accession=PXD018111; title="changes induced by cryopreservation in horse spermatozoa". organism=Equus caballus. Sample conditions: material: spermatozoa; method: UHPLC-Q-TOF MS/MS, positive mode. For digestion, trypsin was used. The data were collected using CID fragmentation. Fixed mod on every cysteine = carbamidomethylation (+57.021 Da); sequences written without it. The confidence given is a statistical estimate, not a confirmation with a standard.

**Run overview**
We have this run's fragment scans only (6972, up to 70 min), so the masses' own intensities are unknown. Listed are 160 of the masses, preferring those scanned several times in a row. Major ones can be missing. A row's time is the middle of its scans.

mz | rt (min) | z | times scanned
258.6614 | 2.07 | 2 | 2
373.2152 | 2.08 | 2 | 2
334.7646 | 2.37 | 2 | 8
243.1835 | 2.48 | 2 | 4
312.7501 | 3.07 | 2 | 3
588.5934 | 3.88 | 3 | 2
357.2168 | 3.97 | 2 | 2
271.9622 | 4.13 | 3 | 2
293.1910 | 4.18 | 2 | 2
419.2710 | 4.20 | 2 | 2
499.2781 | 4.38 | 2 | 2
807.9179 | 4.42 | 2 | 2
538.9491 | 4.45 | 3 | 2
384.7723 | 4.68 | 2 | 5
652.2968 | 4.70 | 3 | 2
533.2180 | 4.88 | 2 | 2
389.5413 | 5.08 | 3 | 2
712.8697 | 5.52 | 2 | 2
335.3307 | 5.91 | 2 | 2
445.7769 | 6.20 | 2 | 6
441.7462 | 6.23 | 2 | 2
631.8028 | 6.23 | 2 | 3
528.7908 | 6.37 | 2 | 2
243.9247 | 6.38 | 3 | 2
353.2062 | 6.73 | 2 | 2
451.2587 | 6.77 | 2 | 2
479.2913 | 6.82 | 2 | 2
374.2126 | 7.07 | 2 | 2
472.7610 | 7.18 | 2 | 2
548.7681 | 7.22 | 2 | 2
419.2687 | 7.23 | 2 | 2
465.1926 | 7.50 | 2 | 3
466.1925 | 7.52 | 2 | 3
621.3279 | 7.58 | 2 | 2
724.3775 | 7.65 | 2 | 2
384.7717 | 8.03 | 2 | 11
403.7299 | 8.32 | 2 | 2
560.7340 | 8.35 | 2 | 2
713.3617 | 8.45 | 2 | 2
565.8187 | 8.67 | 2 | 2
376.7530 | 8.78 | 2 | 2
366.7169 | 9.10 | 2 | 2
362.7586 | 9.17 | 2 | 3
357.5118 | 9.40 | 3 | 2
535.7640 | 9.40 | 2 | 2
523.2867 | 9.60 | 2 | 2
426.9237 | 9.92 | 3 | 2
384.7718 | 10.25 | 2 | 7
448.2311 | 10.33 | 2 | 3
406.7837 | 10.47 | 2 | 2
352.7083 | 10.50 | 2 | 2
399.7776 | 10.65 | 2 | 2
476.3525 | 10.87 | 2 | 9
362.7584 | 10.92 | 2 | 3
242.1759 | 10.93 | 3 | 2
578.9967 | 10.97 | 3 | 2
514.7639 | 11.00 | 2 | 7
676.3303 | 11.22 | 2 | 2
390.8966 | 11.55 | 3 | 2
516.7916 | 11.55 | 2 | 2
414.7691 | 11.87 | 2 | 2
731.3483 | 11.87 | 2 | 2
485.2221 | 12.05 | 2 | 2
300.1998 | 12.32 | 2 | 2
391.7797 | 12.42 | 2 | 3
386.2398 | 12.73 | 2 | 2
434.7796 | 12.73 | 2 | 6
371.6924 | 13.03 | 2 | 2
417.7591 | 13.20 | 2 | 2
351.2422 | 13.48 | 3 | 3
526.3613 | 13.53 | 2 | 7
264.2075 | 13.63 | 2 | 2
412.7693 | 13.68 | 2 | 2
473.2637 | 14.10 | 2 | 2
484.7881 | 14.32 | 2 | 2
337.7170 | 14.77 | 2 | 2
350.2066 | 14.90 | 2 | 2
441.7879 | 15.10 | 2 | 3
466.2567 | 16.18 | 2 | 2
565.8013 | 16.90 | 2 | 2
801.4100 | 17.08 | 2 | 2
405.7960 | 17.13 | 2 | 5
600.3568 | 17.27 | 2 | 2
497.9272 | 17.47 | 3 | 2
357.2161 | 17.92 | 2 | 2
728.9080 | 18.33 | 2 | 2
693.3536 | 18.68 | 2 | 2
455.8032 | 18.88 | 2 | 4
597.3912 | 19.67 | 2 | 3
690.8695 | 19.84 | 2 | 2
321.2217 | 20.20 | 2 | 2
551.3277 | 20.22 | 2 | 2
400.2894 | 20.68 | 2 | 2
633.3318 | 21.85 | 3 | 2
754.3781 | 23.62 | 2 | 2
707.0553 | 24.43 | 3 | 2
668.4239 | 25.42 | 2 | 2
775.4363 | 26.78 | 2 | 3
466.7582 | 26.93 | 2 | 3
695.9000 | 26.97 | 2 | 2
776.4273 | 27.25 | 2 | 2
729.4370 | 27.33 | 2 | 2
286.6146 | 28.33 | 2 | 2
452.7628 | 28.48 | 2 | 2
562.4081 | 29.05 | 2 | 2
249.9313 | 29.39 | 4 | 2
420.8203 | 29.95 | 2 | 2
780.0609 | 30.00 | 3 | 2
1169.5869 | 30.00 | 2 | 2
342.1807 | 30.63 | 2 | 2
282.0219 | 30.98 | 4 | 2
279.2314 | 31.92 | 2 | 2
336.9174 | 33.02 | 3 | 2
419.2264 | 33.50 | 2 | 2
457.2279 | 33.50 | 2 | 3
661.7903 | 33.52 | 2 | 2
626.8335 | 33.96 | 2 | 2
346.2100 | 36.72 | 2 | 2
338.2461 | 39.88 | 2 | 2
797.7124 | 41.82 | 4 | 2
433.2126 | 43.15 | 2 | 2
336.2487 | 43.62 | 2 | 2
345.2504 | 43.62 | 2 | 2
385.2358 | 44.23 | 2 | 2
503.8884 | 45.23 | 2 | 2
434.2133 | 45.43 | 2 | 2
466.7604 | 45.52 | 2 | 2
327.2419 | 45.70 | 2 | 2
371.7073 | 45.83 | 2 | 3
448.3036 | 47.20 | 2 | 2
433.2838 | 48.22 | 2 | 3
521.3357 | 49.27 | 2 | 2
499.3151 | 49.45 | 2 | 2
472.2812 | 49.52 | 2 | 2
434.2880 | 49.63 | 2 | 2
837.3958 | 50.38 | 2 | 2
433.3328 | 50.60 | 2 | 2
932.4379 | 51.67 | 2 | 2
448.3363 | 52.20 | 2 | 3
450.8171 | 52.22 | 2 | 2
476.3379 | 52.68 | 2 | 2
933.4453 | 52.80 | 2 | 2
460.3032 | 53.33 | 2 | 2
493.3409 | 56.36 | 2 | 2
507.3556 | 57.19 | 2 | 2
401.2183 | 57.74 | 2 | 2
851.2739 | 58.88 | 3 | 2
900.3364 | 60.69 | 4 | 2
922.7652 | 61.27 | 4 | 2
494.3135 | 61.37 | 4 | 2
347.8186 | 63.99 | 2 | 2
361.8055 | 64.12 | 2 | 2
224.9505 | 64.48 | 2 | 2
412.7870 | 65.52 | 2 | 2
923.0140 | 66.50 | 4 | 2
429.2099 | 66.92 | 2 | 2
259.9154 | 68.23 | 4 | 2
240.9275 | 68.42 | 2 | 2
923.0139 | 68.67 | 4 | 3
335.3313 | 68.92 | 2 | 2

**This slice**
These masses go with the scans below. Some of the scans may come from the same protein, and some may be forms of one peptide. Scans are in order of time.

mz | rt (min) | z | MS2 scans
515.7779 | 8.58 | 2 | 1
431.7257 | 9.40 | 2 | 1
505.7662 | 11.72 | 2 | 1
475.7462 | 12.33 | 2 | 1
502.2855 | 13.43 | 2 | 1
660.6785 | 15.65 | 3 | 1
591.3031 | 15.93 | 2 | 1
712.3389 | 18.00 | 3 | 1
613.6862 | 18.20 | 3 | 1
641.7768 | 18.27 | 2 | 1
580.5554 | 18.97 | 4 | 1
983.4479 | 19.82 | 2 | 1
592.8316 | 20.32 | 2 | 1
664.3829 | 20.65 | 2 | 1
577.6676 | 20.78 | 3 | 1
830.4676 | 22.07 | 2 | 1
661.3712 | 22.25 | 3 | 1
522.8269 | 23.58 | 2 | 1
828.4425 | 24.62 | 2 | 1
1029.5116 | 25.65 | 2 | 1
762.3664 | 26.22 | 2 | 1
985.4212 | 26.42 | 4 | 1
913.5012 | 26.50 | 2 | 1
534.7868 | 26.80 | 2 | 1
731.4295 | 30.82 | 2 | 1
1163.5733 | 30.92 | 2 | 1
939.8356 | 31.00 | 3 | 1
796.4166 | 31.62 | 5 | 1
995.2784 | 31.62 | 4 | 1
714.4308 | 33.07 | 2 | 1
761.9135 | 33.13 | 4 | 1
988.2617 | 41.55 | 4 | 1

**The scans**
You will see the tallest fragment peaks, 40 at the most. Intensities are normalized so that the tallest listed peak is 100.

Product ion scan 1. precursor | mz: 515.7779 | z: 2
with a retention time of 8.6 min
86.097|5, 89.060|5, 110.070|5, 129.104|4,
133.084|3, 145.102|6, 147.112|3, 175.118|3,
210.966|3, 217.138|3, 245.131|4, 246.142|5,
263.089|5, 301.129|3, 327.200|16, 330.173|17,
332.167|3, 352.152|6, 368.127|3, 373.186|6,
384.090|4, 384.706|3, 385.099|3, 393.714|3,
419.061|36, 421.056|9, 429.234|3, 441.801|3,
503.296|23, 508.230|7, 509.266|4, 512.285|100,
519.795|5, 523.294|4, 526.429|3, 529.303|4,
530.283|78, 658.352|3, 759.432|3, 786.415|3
Peptide matches:
1. LMQLQNQR | probable
Protein: Ferritin (F6ULS5)
Peak labels: 86.097 [imm. L/I], 175.118 [y1], 217.138 [a2], 245.131 [b2], 373.186 [b3], 393.714 [y6^2], 658.352 [y5], 786.415 [y6]

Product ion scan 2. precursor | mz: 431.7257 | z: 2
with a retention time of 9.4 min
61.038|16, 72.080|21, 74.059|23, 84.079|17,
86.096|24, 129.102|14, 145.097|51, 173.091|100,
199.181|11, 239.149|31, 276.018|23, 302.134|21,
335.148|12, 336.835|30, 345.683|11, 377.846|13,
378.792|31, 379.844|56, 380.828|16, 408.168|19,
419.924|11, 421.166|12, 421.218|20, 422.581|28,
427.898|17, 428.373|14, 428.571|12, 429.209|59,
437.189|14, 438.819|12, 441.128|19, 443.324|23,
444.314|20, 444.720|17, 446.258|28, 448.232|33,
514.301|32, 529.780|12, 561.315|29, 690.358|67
Peptide matches:
1. TAELLCR | probable
Protein: glycerol kinase (GK2, F6UEE0)
Peak labels: 74.059 [a1], 86.096 [imm. L/I], 145.097 [a2], 173.091 [b2], 302.134 [b3], 335.148 [y2], 345.683 [y5^2], 448.232 [y3], 561.315 [y4], 690.358 [y5]

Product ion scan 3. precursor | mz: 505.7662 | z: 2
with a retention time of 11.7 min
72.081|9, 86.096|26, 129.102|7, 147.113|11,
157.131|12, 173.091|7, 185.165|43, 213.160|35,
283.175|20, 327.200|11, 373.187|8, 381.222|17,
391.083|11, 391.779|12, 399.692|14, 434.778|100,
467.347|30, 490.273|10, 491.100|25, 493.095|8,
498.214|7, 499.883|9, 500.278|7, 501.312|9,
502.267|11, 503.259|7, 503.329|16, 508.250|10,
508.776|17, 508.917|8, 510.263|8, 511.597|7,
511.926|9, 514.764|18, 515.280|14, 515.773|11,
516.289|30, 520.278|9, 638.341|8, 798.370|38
Peptide matches:
1. LVCAWPHK | probable
Protein: Disintegrin and metalloproteinase domain-containing protein 5-like (A0A3Q2LQL9)
Peak labels: 72.081 [imm. V], 86.096 [imm. L/I], 129.102 [y1-H2O], 147.113 [y1], 185.165 [a2], 213.160 [b2], 373.187 [b3], 381.222 [y3], 399.692 [y6^2], 638.341 [y5], 798.370 [y6]

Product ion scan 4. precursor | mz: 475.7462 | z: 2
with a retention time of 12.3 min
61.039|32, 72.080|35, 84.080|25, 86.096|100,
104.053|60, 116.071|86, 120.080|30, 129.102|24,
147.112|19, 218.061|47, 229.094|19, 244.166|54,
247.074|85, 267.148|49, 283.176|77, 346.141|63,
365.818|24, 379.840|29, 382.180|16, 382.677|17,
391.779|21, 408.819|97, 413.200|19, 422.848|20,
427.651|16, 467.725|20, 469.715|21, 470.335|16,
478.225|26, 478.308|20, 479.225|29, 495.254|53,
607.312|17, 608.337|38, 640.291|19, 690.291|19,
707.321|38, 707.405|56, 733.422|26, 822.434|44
Peptide matches:
1. GCNLYVKP | unlikely
Protein: Sperm acrosome associated 5 (LOC100061578, F6YP75), if the peptide is right
Peak labels: 72.080 [imm. V], 84.080 [imm. K-NH3], 86.096 [imm. L/I], 116.071 [y1], 218.061 [b2], 244.166 [y2], 690.291 [b6-NH3], 707.321 [b6], 733.422 [y6]

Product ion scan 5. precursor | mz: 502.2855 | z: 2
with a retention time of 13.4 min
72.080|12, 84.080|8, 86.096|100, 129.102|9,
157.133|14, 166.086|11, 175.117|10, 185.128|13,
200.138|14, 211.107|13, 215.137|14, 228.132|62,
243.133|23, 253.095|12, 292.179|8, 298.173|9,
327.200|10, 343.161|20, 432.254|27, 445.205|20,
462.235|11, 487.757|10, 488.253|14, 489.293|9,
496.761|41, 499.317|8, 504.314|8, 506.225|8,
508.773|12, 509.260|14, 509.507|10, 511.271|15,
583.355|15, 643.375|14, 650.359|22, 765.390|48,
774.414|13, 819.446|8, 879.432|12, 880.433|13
Peptide matches:
1. IAAQVFAQR | probable
Protein: Radial spoke head 3 (RSPH3, F7D4W4)
Peak labels: 72.080 [imm. V], 86.096 [imm. L/I], 157.133 [a2], 175.117 [y1], 185.128 [b2], 819.446 [y7]

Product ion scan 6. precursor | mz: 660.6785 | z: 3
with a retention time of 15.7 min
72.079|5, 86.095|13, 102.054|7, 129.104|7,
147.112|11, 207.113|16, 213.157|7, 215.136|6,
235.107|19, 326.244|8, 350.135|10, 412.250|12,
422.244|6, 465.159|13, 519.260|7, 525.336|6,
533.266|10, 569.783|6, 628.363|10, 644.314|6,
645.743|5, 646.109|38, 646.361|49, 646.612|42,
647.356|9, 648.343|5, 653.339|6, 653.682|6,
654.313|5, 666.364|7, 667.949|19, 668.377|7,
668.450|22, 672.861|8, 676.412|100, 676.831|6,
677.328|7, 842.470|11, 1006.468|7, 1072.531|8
Peptide matches:
1. KRNPEPWETVDPSVPTK | probable
Protein: Chromosome 1 C15orf48 homolog (A0A9R1SP88)
Peak labels: 72.079 [imm. V], 102.054 [imm. E], 147.112 [y1], 519.260 [b8^2], 569.783 [b9^2], 628.363 [y6], 676.831 [b11^2], 677.328 [b11^2 iso1]

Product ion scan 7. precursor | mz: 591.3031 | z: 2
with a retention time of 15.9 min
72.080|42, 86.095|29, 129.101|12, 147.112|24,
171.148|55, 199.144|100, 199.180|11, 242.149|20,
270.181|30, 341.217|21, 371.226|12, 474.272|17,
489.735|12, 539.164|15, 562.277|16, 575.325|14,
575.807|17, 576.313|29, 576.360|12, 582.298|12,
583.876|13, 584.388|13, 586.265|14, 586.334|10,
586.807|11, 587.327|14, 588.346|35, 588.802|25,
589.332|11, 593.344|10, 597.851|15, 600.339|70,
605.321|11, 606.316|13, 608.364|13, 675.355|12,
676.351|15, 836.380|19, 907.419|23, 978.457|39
Peptide matches:
1. YLTEIAGQMR | possible
Protein: ATP-dependent 6-phosphofructokinase (PFKP, A0A5F5PZA2), if the peptide is right
Peak labels: 86.095 [imm. L/I], 562.277 [y5], 582.298 [prec-H2O^2], 675.355 [y6]

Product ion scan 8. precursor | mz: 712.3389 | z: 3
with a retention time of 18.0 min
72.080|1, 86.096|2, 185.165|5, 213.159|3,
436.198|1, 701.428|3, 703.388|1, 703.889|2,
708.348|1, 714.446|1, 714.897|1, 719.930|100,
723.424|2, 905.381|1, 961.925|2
Peptide matches:
1. VIIITSHSMEECDALCTR | possible
Protein: ATP binding cassette subfamily A member 14 (ABCA14, F6UX18), if the peptide is right
Peak labels: 72.080 [imm. V], 86.096 [imm. L/I], 185.165 [a2], 213.159 [b2], 436.198 [y3], 905.381 [y15^2], 961.925 [y16^2]

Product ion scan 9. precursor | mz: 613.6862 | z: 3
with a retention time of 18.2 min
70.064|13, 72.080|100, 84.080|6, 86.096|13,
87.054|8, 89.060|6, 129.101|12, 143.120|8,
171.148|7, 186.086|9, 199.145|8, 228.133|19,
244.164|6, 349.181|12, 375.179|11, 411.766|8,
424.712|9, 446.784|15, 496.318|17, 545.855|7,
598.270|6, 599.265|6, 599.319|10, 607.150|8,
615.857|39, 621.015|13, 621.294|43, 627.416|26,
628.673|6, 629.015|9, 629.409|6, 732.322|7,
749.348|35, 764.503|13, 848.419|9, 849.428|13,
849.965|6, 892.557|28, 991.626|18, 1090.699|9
Peptide matches:
1. KAVVGPLVGAVVQGTNSSR | probable
Protein: glycerol kinase (GK2, F6UEE0)
Peak labels: 70.064 [imm. P], 72.080 [imm. V], 84.080 [imm. K-NH3], 86.096 [imm. L/I], 87.054 [imm. N], 171.148 [int VV-CO], 186.086 [int QG], 199.145 [int VV], 228.133 [int VQ], 349.181 [y3], 375.179 [y7^2], 424.712 [y8^2], 446.784 [b10^2], 496.318 [b11^2], 545.855 [b12^2], 621.294 [y6], 732.322 [y7-NH3], 749.348 [y7], 764.503 [b8], 848.419 [y8], 892.557 [b10], 991.626 [b11], 1090.699 [b12]

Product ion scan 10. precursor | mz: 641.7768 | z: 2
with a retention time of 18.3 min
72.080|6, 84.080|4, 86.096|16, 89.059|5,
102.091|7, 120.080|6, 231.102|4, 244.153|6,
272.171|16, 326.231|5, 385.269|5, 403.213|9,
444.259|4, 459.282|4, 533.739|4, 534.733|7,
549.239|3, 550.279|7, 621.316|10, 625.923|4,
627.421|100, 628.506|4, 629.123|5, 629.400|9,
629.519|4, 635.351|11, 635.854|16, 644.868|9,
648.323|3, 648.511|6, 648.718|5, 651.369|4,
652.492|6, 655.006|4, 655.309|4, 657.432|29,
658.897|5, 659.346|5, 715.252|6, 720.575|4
Peptide matches:
1. ESGPCMAFMPR | confident
Protein: Eppin (A0A3Q2L4H4)
Peak labels: 120.080 [imm. F], 272.171 [y2], 403.213 [y3], 533.739 [y9^2], 550.279 [y4], 621.316 [y5], 715.252 [b7-H2O]

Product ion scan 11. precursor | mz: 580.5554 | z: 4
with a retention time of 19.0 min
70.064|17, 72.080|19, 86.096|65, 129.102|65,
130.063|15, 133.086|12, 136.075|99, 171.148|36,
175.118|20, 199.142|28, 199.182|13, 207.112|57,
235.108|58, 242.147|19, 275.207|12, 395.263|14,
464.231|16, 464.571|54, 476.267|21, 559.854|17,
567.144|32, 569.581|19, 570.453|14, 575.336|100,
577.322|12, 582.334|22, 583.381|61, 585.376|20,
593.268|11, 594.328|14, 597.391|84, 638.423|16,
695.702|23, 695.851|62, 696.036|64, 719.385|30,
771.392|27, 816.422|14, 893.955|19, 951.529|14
Peptide matches:
1. YAGLKPGELPTCESLKDTIAR | probable
Protein: Phosphoglycerate mutase (PGAM2, A0A9L0SBP2)
Peak labels: 70.064 [imm. P], 86.096 [imm. L/I], 136.075 [imm. Y], 175.118 [y1], 207.112 [a2], 235.108 [b2], 242.147 [int AGL], 464.231 [y12^3], 695.702 [y19^3], 695.851 [y12^2], 719.385 [y20^3], 816.422 [b8], 893.955 [y16^2]

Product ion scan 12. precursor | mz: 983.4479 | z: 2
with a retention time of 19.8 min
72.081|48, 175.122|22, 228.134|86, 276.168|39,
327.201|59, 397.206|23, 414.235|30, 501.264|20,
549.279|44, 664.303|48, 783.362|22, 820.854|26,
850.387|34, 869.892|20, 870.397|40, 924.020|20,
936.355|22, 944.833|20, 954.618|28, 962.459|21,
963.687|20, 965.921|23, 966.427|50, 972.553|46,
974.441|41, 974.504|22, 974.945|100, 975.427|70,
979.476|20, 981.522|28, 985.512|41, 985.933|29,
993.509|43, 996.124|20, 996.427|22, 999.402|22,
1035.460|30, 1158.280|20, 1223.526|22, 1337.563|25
Peptide matches:
1. QVVSSQNGMNAWDSWTR | confident
Protein: Sperm acrosome associated 5 (LOC100061578, F6YP75)
Peak labels: 72.081 [imm. V], 175.122 [y1], 228.134 [b2], 276.168 [y2], 327.201 [b3], 397.206 [b4-NH3], 414.235 [b4], 501.264 [b5], 549.279 [y4], 664.303 [y5], 783.362 [b8-NH3], 850.387 [y6], 869.892 [y15^2], 870.397 [y15^2 iso1], 974.441 [prec-H2O^2], 974.945 [prec-NH3^2], 1035.460 [y8], 1223.526 [y10], 1337.563 [y11]

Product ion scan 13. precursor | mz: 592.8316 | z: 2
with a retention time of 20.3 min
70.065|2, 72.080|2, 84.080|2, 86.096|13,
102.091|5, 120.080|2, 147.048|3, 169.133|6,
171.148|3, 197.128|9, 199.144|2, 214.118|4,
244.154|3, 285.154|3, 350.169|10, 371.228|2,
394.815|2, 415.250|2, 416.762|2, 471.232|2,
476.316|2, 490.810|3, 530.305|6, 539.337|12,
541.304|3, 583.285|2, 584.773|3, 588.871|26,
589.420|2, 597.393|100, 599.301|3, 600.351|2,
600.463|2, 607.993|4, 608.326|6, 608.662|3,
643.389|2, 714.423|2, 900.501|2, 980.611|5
Peptide matches:
1. AAAAWALGQIGR | probable
Protein: Sperm-associated antigen 6 (SPAG6, F6SVJ0)
Peak labels: 86.096 [imm. L/I], 214.118 [b3], 285.154 [b4], 471.232 [b5], 530.305 [y5], 643.389 [y6], 714.423 [y7], 900.501 [y8]

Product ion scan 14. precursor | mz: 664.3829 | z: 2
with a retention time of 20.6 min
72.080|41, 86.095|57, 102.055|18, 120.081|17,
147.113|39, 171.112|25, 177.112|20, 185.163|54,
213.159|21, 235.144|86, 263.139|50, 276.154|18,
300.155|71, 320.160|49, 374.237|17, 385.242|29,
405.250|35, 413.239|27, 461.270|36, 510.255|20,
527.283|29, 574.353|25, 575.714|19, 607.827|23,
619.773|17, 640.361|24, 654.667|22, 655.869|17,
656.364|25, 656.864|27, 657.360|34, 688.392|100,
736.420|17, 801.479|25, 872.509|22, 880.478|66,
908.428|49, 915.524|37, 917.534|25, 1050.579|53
Peptide matches:
1. LGELNINISNIK | confident
Protein: glycerol kinase (GK2, F6UEE0)
Peak labels: 86.095 [imm. L/I], 102.055 [imm. E], 147.113 [y1], 171.112 [b2], 300.155 [b3], 374.237 [y3], 385.242 [a4], 413.239 [b4], 461.270 [y4], 510.255 [b5-NH3], 527.283 [b5], 574.353 [y5], 640.361 [b6], 655.869 [prec-NH3^2], 688.392 [y6], 801.479 [y7], 915.524 [y8]

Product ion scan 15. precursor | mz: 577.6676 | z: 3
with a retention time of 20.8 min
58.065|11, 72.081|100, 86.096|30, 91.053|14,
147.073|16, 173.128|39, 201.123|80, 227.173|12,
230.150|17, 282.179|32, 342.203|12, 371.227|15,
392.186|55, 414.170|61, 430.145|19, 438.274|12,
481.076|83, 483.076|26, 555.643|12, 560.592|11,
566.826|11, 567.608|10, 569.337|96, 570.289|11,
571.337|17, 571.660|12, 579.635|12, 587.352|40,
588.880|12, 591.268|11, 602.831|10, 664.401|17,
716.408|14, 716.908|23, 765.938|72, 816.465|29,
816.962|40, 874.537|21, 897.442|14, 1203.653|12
Peptide matches:
1. VTVTKPCAPIVTFGIK | probable
Protein: Ciliary microtubule associated protein 1A (CIMAP1A, F7E390)
Peak labels: 72.081 [imm. V], 86.096 [imm. L/I], 173.128 [a2], 201.123 [b2], 282.179 [b3-H2O], 571.660 [prec-H2O^3], 664.401 [y6], 716.408 [y13^2], 716.908 [y13^2 iso1], 765.938 [y14^2], 816.465 [y15^2], 816.962 [y15^2 iso1], 874.537 [y8]

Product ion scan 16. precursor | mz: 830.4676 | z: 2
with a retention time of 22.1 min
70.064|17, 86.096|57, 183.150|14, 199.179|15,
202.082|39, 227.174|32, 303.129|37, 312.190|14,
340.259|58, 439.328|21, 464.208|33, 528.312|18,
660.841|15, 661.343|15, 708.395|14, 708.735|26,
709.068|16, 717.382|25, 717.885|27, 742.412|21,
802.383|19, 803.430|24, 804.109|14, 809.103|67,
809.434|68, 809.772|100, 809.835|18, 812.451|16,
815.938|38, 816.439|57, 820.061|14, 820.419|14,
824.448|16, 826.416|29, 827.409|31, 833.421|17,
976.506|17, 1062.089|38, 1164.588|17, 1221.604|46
Peptide matches:
1. ILLVGSTGQTLLSSDR | probable
Protein: Pyruvate kinase (PKM, A0A3Q2I196)
Peak labels: 86.096 [imm. L/I], 199.179 [a2], 227.174 [b2], 303.129 [int GSTG], 340.259 [b3], 439.328 [b4], 464.208 [y4], 660.841 [y13^2], 661.343 [y13^2 iso1], 717.382 [y14^2], 717.885 [y14^2 iso1], 976.506 [y9], 1164.588 [y11], 1221.604 [y12]

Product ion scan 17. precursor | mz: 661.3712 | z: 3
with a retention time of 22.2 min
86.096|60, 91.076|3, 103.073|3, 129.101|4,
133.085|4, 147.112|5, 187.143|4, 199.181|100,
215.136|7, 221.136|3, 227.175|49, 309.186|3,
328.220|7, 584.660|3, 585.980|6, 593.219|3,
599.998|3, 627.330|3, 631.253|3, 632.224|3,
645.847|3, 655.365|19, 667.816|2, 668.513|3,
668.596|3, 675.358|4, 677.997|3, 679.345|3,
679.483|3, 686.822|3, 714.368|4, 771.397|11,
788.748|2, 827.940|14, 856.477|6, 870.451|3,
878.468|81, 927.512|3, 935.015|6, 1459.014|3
Peptide matches:
1. LITINQEWKPIEELQK | probable
Protein: Chromosome 1 C15orf48 homolog (A0A9R1SP88)
Peak labels: 86.096 [imm. L/I], 129.101 [y1-H2O], 147.112 [y1], 187.143 [int IT-CO], 199.181 [a2], 215.136 [int IT], 227.175 [b2], 328.220 [b3], 585.980 [y14^3], 655.365 [prec-H2O^3], 714.368 [y11^2], 771.397 [y12^2], 827.940 [y13^2], 856.477 [y7], 878.468 [y14^2], 935.015 [y15^2]

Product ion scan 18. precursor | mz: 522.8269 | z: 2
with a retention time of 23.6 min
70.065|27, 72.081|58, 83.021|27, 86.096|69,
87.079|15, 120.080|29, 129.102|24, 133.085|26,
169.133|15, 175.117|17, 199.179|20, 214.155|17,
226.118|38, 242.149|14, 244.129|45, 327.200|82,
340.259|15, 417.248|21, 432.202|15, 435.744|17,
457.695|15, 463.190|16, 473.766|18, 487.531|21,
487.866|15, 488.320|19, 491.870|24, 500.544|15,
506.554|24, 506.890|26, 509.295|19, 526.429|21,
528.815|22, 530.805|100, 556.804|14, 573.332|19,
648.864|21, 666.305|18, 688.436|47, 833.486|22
Peptide matches:
1. GSVLSLSLLR | probable
Protein: alpha-mannosidase (MAN2C1, F6YTG8)
Peak labels: 72.081 [imm. V], 86.096 [imm. L/I], 175.117 [y1], 226.118 [b3-H2O], 244.129 [b3], 488.320 [y4], 688.436 [y6]

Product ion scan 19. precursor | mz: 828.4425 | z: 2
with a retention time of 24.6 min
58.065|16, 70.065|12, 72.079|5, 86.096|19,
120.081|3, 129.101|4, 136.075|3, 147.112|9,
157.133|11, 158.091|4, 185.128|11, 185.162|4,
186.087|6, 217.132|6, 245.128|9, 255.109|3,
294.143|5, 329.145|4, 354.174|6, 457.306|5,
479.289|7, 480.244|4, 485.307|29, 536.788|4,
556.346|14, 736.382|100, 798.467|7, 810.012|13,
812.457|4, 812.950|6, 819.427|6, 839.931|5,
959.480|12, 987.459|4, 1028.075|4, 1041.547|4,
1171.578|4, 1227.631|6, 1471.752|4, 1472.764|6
Peptide matches:
1. ALPFWNEEIAPQIK | confident
Protein: Phosphoglycerate mutase (PGAM2, A0A9L0SBP2)
Peak labels: 70.065 [imm. P], 86.096 [imm. L/I], 120.081 [imm. F], 129.101 [y1-H2O], 147.112 [y1], 157.133 [a2], 185.128 [b2], 217.132 [int PF-CO], 245.128 [int PF], 485.307 [y4], 556.346 [y5], 736.382 [y12^2], 798.467 [y7], 819.427 [prec-H2O^2], 987.459 [b8], 1041.547 [y9], 1171.578 [b10], 1227.631 [y10], 1471.752 [y12], 1472.764 [y12 iso1]

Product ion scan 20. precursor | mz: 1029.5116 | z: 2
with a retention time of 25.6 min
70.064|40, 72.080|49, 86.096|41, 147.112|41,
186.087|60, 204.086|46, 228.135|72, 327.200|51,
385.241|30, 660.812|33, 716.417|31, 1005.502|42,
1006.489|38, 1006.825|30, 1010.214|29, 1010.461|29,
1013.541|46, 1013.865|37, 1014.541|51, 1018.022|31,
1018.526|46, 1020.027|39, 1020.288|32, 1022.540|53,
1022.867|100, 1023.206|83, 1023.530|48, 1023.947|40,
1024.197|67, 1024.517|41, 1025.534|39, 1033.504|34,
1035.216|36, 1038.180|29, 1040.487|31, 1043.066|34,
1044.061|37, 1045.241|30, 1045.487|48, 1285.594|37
Peptide matches:
1. NLVQFLTQEQYSVEMTK | possible
Protein: Phosphoinositide phospholipase C (PLCZ1, A0A0B4KE72), if the peptide is right
Peak labels: 72.080 [imm. V], 86.096 [imm. L/I], 147.112 [y1], 228.135 [b2], 327.200 [b3]

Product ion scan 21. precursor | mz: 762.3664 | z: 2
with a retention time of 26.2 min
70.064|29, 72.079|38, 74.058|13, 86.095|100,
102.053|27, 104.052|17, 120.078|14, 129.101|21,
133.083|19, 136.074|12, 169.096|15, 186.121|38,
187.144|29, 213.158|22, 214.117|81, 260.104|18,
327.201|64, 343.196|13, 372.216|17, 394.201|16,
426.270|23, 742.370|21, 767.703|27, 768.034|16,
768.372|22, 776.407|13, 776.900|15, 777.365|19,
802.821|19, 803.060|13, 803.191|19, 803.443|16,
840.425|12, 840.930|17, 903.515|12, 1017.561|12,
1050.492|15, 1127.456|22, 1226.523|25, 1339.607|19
Peptide matches:
1. SIAAMEGIMEALCK | possible
Protein: Dynein axonemal heavy chain 17 (DNAH17, A0A9L0RG33), if the peptide is right
Peak labels: 86.095 [imm. L/I], 104.052 [imm. M], 129.101 [y1-H2O], 343.196 [b4], 1050.492 [y9]

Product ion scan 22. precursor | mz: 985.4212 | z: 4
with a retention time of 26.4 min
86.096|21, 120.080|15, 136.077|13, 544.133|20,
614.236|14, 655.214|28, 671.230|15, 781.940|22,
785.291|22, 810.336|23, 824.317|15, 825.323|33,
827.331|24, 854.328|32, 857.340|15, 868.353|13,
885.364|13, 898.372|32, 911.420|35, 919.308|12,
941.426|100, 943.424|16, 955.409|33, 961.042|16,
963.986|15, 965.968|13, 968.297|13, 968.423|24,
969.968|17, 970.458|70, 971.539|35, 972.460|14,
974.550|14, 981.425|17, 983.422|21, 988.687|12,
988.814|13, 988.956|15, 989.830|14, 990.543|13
Peptide matches: unknown

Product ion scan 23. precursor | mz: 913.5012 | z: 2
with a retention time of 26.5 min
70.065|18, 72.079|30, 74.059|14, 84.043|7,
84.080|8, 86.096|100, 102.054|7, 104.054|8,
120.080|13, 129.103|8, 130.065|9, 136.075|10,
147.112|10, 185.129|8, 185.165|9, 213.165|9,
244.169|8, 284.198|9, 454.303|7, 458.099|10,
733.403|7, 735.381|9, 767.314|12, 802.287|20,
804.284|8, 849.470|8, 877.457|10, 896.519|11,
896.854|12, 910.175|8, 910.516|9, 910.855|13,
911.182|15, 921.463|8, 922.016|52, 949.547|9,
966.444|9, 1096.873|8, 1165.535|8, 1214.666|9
Peptide matches:
1. LFEMVLGSPPDSVPLPK | probable
Protein: MICOS complex subunit MIC60 (IMMT, F6R6Y0)
Peak labels: 70.065 [imm. P], 72.079 [imm. V], 84.080 [imm. K-NH3], 86.096 [imm. L/I], 104.054 [imm. M], 120.080 [imm. F], 129.103 [y1-H2O], 147.112 [y1], 244.169 [y2], 454.303 [y4], 733.403 [b6], 877.457 [b8], 949.547 [y9]

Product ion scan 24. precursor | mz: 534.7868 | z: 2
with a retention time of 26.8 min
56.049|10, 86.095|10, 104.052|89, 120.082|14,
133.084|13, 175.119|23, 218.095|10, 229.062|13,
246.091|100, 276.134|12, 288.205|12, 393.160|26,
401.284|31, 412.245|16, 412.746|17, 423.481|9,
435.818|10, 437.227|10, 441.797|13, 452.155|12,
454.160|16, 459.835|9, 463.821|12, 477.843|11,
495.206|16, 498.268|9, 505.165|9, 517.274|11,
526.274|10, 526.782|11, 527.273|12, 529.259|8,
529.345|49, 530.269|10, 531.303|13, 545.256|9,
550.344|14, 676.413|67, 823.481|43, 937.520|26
Peptide matches:
1. MNFFQLLR | confident
Protein: Chromosome 1 C15orf48 homolog (A0A9R1SP88)
Peak labels: 86.095 [imm. L/I], 104.052 [imm. M], 120.082 [imm. F], 175.119 [y1], 218.095 [a2], 229.062 [b2-NH3], 246.091 [b2], 276.134 [int FQ], 288.205 [y2], 393.160 [b3], 401.284 [y3], 412.245 [y6^2], 412.746 [y6^2 iso1], 526.274 [prec-NH3^2], 529.345 [y4], 676.413 [y5], 823.481 [y6], 937.520 [y7]

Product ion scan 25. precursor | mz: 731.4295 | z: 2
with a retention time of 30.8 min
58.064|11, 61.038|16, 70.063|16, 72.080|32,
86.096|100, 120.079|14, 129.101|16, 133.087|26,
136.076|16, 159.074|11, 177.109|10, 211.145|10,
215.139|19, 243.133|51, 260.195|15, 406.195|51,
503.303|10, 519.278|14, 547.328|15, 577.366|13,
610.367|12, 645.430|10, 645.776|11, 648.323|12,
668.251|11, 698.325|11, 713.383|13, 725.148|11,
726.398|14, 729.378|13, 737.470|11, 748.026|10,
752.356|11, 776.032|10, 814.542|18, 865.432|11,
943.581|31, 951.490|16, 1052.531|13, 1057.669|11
Peptide matches:
1. LEYLEGIASLILK | probable
Protein: Dynein axonemal heavy chain 17 (DNAH17, A0A9L0RG33)
Peak labels: 86.096 [imm. L/I], 129.101 [y1-H2O], 136.076 [imm. Y], 159.074 [int AS], 215.139 [a2], 243.133 [b2], 260.195 [y2], 406.195 [b3], 519.278 [b4], 610.367 [y11^2], 648.323 [b5], 814.542 [y8], 943.581 [y9]

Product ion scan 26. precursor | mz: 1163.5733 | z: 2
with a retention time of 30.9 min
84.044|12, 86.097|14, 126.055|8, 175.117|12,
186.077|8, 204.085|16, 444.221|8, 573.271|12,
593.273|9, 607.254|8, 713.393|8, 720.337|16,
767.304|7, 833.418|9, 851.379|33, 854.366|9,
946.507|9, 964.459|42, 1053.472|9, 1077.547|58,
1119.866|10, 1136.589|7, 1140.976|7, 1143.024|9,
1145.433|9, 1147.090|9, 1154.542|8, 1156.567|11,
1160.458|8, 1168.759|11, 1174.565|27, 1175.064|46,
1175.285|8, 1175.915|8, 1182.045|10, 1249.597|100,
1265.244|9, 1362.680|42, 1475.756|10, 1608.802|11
Peptide matches:
1. LAMQEFMILPVGAANFSEAMR | confident
Protein: phosphopyruvate hydratase (ENO1, A0A3Q2IEM4)
Peak labels: 84.044 [imm. E-H2O], 86.097 [imm. L/I], 175.117 [y1], 444.221 [b4], 573.271 [b5], 593.273 [y5], 720.337 [b6], 851.379 [b7], 854.366 [y7], 964.459 [b8], 1053.472 [y10], 1077.547 [b9], 1156.567 [b10-H2O], 1249.597 [y12], 1362.680 [y13], 1475.756 [y14]

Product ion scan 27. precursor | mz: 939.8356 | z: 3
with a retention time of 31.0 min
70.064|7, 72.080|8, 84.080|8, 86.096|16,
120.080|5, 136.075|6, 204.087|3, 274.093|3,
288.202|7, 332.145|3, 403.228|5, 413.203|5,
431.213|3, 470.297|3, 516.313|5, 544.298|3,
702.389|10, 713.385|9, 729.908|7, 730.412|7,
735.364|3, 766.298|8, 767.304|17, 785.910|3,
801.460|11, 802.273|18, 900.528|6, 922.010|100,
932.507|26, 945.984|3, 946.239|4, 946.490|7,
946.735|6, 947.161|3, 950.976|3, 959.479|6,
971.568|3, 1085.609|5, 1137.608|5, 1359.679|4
Peptide matches:
1. ETTVIWDKVTGEPLYNAVVWLDLR | confident
Protein: glycerol kinase (GK2, F6UEE0)
Peak labels: 70.064 [imm. P], 72.080 [imm. V], 84.080 [imm. K-NH3], 86.096 [imm. L/I], 136.075 [imm. Y], 288.202 [y2], 332.145 [b3], 403.228 [y3], 413.203 [b4-H2O], 431.213 [b4], 516.313 [y4], 544.298 [b5], 702.389 [y5], 729.908 [y12^2], 730.412 [y12^2 iso1], 785.910 [y13-NH3^2], 801.460 [y6], 900.528 [y7], 950.976 [b17-NH3^2], 959.479 [b17^2], 971.568 [y8], 1085.609 [y9], 1137.608 [y19^2], 1359.679 [b12]

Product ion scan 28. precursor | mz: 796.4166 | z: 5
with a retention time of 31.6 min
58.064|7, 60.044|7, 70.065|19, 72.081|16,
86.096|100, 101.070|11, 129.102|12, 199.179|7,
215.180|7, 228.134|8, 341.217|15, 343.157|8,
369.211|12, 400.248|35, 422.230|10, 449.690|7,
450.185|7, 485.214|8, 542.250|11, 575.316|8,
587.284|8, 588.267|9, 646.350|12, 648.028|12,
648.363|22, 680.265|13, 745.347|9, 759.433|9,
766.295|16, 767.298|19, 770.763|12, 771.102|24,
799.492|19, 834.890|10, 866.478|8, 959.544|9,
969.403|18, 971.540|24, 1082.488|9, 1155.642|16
Peptide matches:
1. HLEGMSDQAIMDLNLPTGIPIVYELDAALKPTKPMR | possible
Protein: Phosphoglycerate mutase (PGAM2, A0A9L0SBP2), if the peptide is right
Peak labels: 60.044 [imm. S], 70.065 [imm. P], 72.081 [imm. V], 86.096 [imm. L/I], 101.070 [imm. Q], 228.134 [int LN], 341.217 [int LNL], 343.157 [int DLN], 369.211 [int LPTG], 449.690 [b8^2], 648.028 [y17^3], 648.363 [y17^3 iso1], 770.763 [y21^3], 771.102 [y21^3 iso1], 834.890 [b15^2], 866.478 [y15^2], 969.403 [b9], 971.540 [y17^2], 1082.488 [b10], 1155.642 [y21^2]

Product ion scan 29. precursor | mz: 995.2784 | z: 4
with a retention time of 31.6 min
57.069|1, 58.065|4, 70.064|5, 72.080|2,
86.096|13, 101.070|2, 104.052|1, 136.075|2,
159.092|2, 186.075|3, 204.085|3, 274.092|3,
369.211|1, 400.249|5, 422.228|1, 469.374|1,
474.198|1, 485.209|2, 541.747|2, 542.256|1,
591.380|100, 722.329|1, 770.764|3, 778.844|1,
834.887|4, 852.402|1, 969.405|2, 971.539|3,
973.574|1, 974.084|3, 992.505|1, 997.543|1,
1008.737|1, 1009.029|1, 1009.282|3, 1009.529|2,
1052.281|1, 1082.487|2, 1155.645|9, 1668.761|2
Peptide matches:
1. HLEGMSDQAIMDLNLPTGIPIVYELDAALKPTKPMR | possible
Protein: Phosphoglycerate mutase (PGAM2, A0A9L0SBP2), if the peptide is right
Peak labels: 70.064 [imm. P], 72.080 [imm. V], 86.096 [imm. L/I], 101.070 [imm. Q], 104.052 [imm. M], 136.075 [imm. Y], 369.211 [int LPTG], 474.198 [int MDLN], 485.209 [b9^2], 541.747 [b10^2], 770.764 [y21^3], 834.887 [b15^2], 969.405 [b9], 971.539 [y17^2], 1082.487 [b10], 1155.645 [y21^2], 1668.761 [b15]

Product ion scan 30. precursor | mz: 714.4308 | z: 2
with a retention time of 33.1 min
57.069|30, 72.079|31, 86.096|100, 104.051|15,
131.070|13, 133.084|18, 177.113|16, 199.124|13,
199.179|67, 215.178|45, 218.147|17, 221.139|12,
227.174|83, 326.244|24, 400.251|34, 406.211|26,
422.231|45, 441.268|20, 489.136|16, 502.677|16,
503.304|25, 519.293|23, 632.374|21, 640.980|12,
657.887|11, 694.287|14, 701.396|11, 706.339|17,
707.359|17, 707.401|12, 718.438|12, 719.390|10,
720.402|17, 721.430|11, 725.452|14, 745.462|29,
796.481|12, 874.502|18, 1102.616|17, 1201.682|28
Peptide matches:
1. LLVDLELLLGMAK | confident
Protein: alpha-mannosidase (MAN2C1, F6YTG8)
Peak labels: 72.079 [imm. V], 86.096 [imm. L/I], 104.051 [imm. M], 199.179 [a2], 218.147 [y2], 227.174 [b2], 326.244 [b3], 406.211 [y4], 441.268 [b4], 519.293 [y5], 632.374 [y6], 657.887 [y12^2], 745.462 [y7], 796.481 [b7], 874.502 [y8], 1102.616 [y10], 1201.682 [y11]

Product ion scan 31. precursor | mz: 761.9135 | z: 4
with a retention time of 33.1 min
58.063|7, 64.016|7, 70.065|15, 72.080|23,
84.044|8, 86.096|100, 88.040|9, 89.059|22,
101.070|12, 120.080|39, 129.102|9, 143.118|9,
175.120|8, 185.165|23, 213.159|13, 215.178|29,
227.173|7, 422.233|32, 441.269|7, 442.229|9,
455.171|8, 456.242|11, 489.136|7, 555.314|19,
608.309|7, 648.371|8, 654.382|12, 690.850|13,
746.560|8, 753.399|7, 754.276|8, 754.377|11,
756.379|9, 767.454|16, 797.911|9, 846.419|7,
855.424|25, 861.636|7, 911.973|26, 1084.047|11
Peptide matches:
1. IVENVVLIDNILDTIFSQAHYHVHVR | probable
Protein: Disintegrin and metalloproteinase domain-containing protein 20-like (A0A3Q2HAU9)
Peak labels: 72.080 [imm. V], 84.044 [imm. E-H2O], 86.096 [imm. L/I], 88.040 [imm. D], 101.070 [imm. Q], 120.080 [imm. F], 175.120 [y1], 185.165 [a2], 213.159 [b2], 227.173 [int LI], 441.269 [int VLID], 442.229 [int VENV], 456.242 [b4], 555.314 [b5], 608.309 [y15^3], 654.382 [b6], 690.850 [y11^2], 767.454 [b7], 797.911 [y13^2], 846.419 [y14-H2O^2], 855.424 [y14^2], 911.973 [y15^2]

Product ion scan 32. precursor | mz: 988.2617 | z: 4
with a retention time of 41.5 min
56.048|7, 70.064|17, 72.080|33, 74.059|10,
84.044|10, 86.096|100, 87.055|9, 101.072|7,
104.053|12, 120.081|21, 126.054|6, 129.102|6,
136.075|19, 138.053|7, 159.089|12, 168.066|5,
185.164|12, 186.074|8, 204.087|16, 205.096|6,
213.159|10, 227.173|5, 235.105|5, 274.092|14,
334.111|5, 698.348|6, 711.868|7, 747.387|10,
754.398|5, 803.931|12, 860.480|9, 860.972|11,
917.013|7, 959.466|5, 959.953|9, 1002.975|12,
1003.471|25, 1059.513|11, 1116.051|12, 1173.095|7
Peptide matches:
1. VLVETVHPSMLTDALLLLSCLSQLAHDDGKPMFIW | probable
Protein: Spermatogenesis and centriole associated 1 (SPATC1, A0A9L0R7U5)
Peak labels: 70.064 [imm. P], 72.080 [imm. V], 74.059 [imm. T], 84.044 [imm. E-H2O], 86.096 [imm. L/I], 101.072 [imm. Q], 104.053 [imm. M], 120.081 [imm. F], 159.089 [imm. W], 185.164 [a2], 205.096 [y1], 213.159 [b2], 711.868 [b13^2], 747.387 [b14^2], 803.931 [b15^2], 860.480 [b16^2], 917.013 [b17^2], 959.466 [y16^2], 1002.975 [y17^2], 1003.471 [y17^2 iso1], 1059.513 [y18^2], 1116.051 [y19^2]

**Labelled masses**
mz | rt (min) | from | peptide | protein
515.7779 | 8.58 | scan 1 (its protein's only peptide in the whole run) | LMQLQNQR | Ferritin (F6ULS5) (rests on one peptide)
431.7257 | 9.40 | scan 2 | TAELLCR | GK2
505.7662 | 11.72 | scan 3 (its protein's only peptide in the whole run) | LVCAWPHK | Disintegrin and metalloproteinase domain-containing protein 5-like (A0A3Q2LQL9) (rests on one peptide)
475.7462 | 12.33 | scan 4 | GCNLYVKP (only a guess) | Sperm acrosome associated 5 (F6YP75), if the peptide is right
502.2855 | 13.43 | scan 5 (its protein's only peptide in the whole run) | IAAQVFAQR | RSPH3 (rests on one peptide)
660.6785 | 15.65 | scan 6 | KRNPEPWETVDPSVPTK | Chromosome 1 C15orf48 homolog (A0A9R1SP88)
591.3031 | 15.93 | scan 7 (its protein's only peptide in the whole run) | YLTEIAGQMR (uncertain) | PFKP, if the peptide is right (rests on one peptide)
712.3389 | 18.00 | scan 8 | VIIITSHSMEECDALCTR (uncertain) | ABCA14, if the peptide is right
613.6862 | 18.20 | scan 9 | KAVVGPLVGAVVQGTNSSR | GK2
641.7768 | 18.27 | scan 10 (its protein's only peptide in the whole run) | ESGPCMAFMPR | Eppin (A0A3Q2L4H4) (rests on one peptide)
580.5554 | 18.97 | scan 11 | YAGLKPGELPTCESLKDTIAR | PGAM2
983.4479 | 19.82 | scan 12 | QVVSSQNGMNAWDSWTR | Sperm acrosome associated 5 (F6YP75)
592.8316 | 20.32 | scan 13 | AAAAWALGQIGR | SPAG6
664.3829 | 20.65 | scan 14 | LGELNINISNIK | GK2
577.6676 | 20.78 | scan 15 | VTVTKPCAPIVTFGIK | CIMAP1A
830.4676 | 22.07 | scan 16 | ILLVGSTGQTLLSSDR | PKM
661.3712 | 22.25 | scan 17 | LITINQEWKPIEELQK | Chromosome 1 C15orf48 homolog (A0A9R1SP88)
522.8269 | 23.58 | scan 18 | GSVLSLSLLR | MAN2C1
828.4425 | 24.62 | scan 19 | ALPFWNEEIAPQIK | PGAM2
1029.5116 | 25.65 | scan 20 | NLVQFLTQEQYSVEMTK (uncertain) | PLCZ1, if the peptide is right
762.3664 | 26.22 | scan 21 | SIAAMEGIMEALCK (uncertain) | DNAH17, if the peptide is right
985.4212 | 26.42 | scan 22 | unknown | -
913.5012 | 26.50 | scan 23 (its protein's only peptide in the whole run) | LFEMVLGSPPDSVPLPK | IMMT (rests on one peptide)
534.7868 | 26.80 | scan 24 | MNFFQLLR | Chromosome 1 C15orf48 homolog (A0A9R1SP88)
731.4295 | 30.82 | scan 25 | LEYLEGIASLILK | DNAH17
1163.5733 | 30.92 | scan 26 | LAMQEFMILPVGAANFSEAMR | ENO1
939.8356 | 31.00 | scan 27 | ETTVIWDKVTGEPLYNAVVWLDLR | GK2
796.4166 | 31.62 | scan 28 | HLEGMSDQAIMDLNLPTGIPIVYELDAALKPTKPMR (uncertain) | PGAM2, if the peptide is right
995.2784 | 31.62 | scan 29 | HLEGMSDQAIMDLNLPTGIPIVYELDAALKPTKPMR (uncertain) | PGAM2, if the peptide is right
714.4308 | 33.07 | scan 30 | LLVDLELLLGMAK | MAN2C1
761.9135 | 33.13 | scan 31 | IVENVVLIDNILDTIFSQAHYHVHVR | Disintegrin and metalloproteinase domain-containing protein 20-like (A0A3Q2HAU9)
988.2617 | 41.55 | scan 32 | VLVETVHPSMLTDALLLLSCLSQLAHDDGKPMFIW | SPATC1

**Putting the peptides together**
- Scans 2, 9, 14 and 27: 4 peptides of glycerol kinase (GK2, F6UEE0). These scans cover residues 6-24, 32-38, 75-86 and 95-118 of its 529 residues.
- Scans 6, 17 and 24: 3 peptides of Chromosome 1 C15orf48 homolog (A0A9R1SP88). These scans cover residues 59-66 and 103-135 of its 141 residues.
- Scans 11 and 19: 2 peptides of Phosphoglycerate mutase (PGAM2, A0A9L0SBP2). These scans cover residues 142-176 of its 253 residues. Scans 28 and 29 may belong here too.
- Scans 18 and 30: 2 peptides of alpha-mannosidase (MAN2C1, F6YTG8). These scans cover residues 190-202 and 846-855 of its 1007 residues.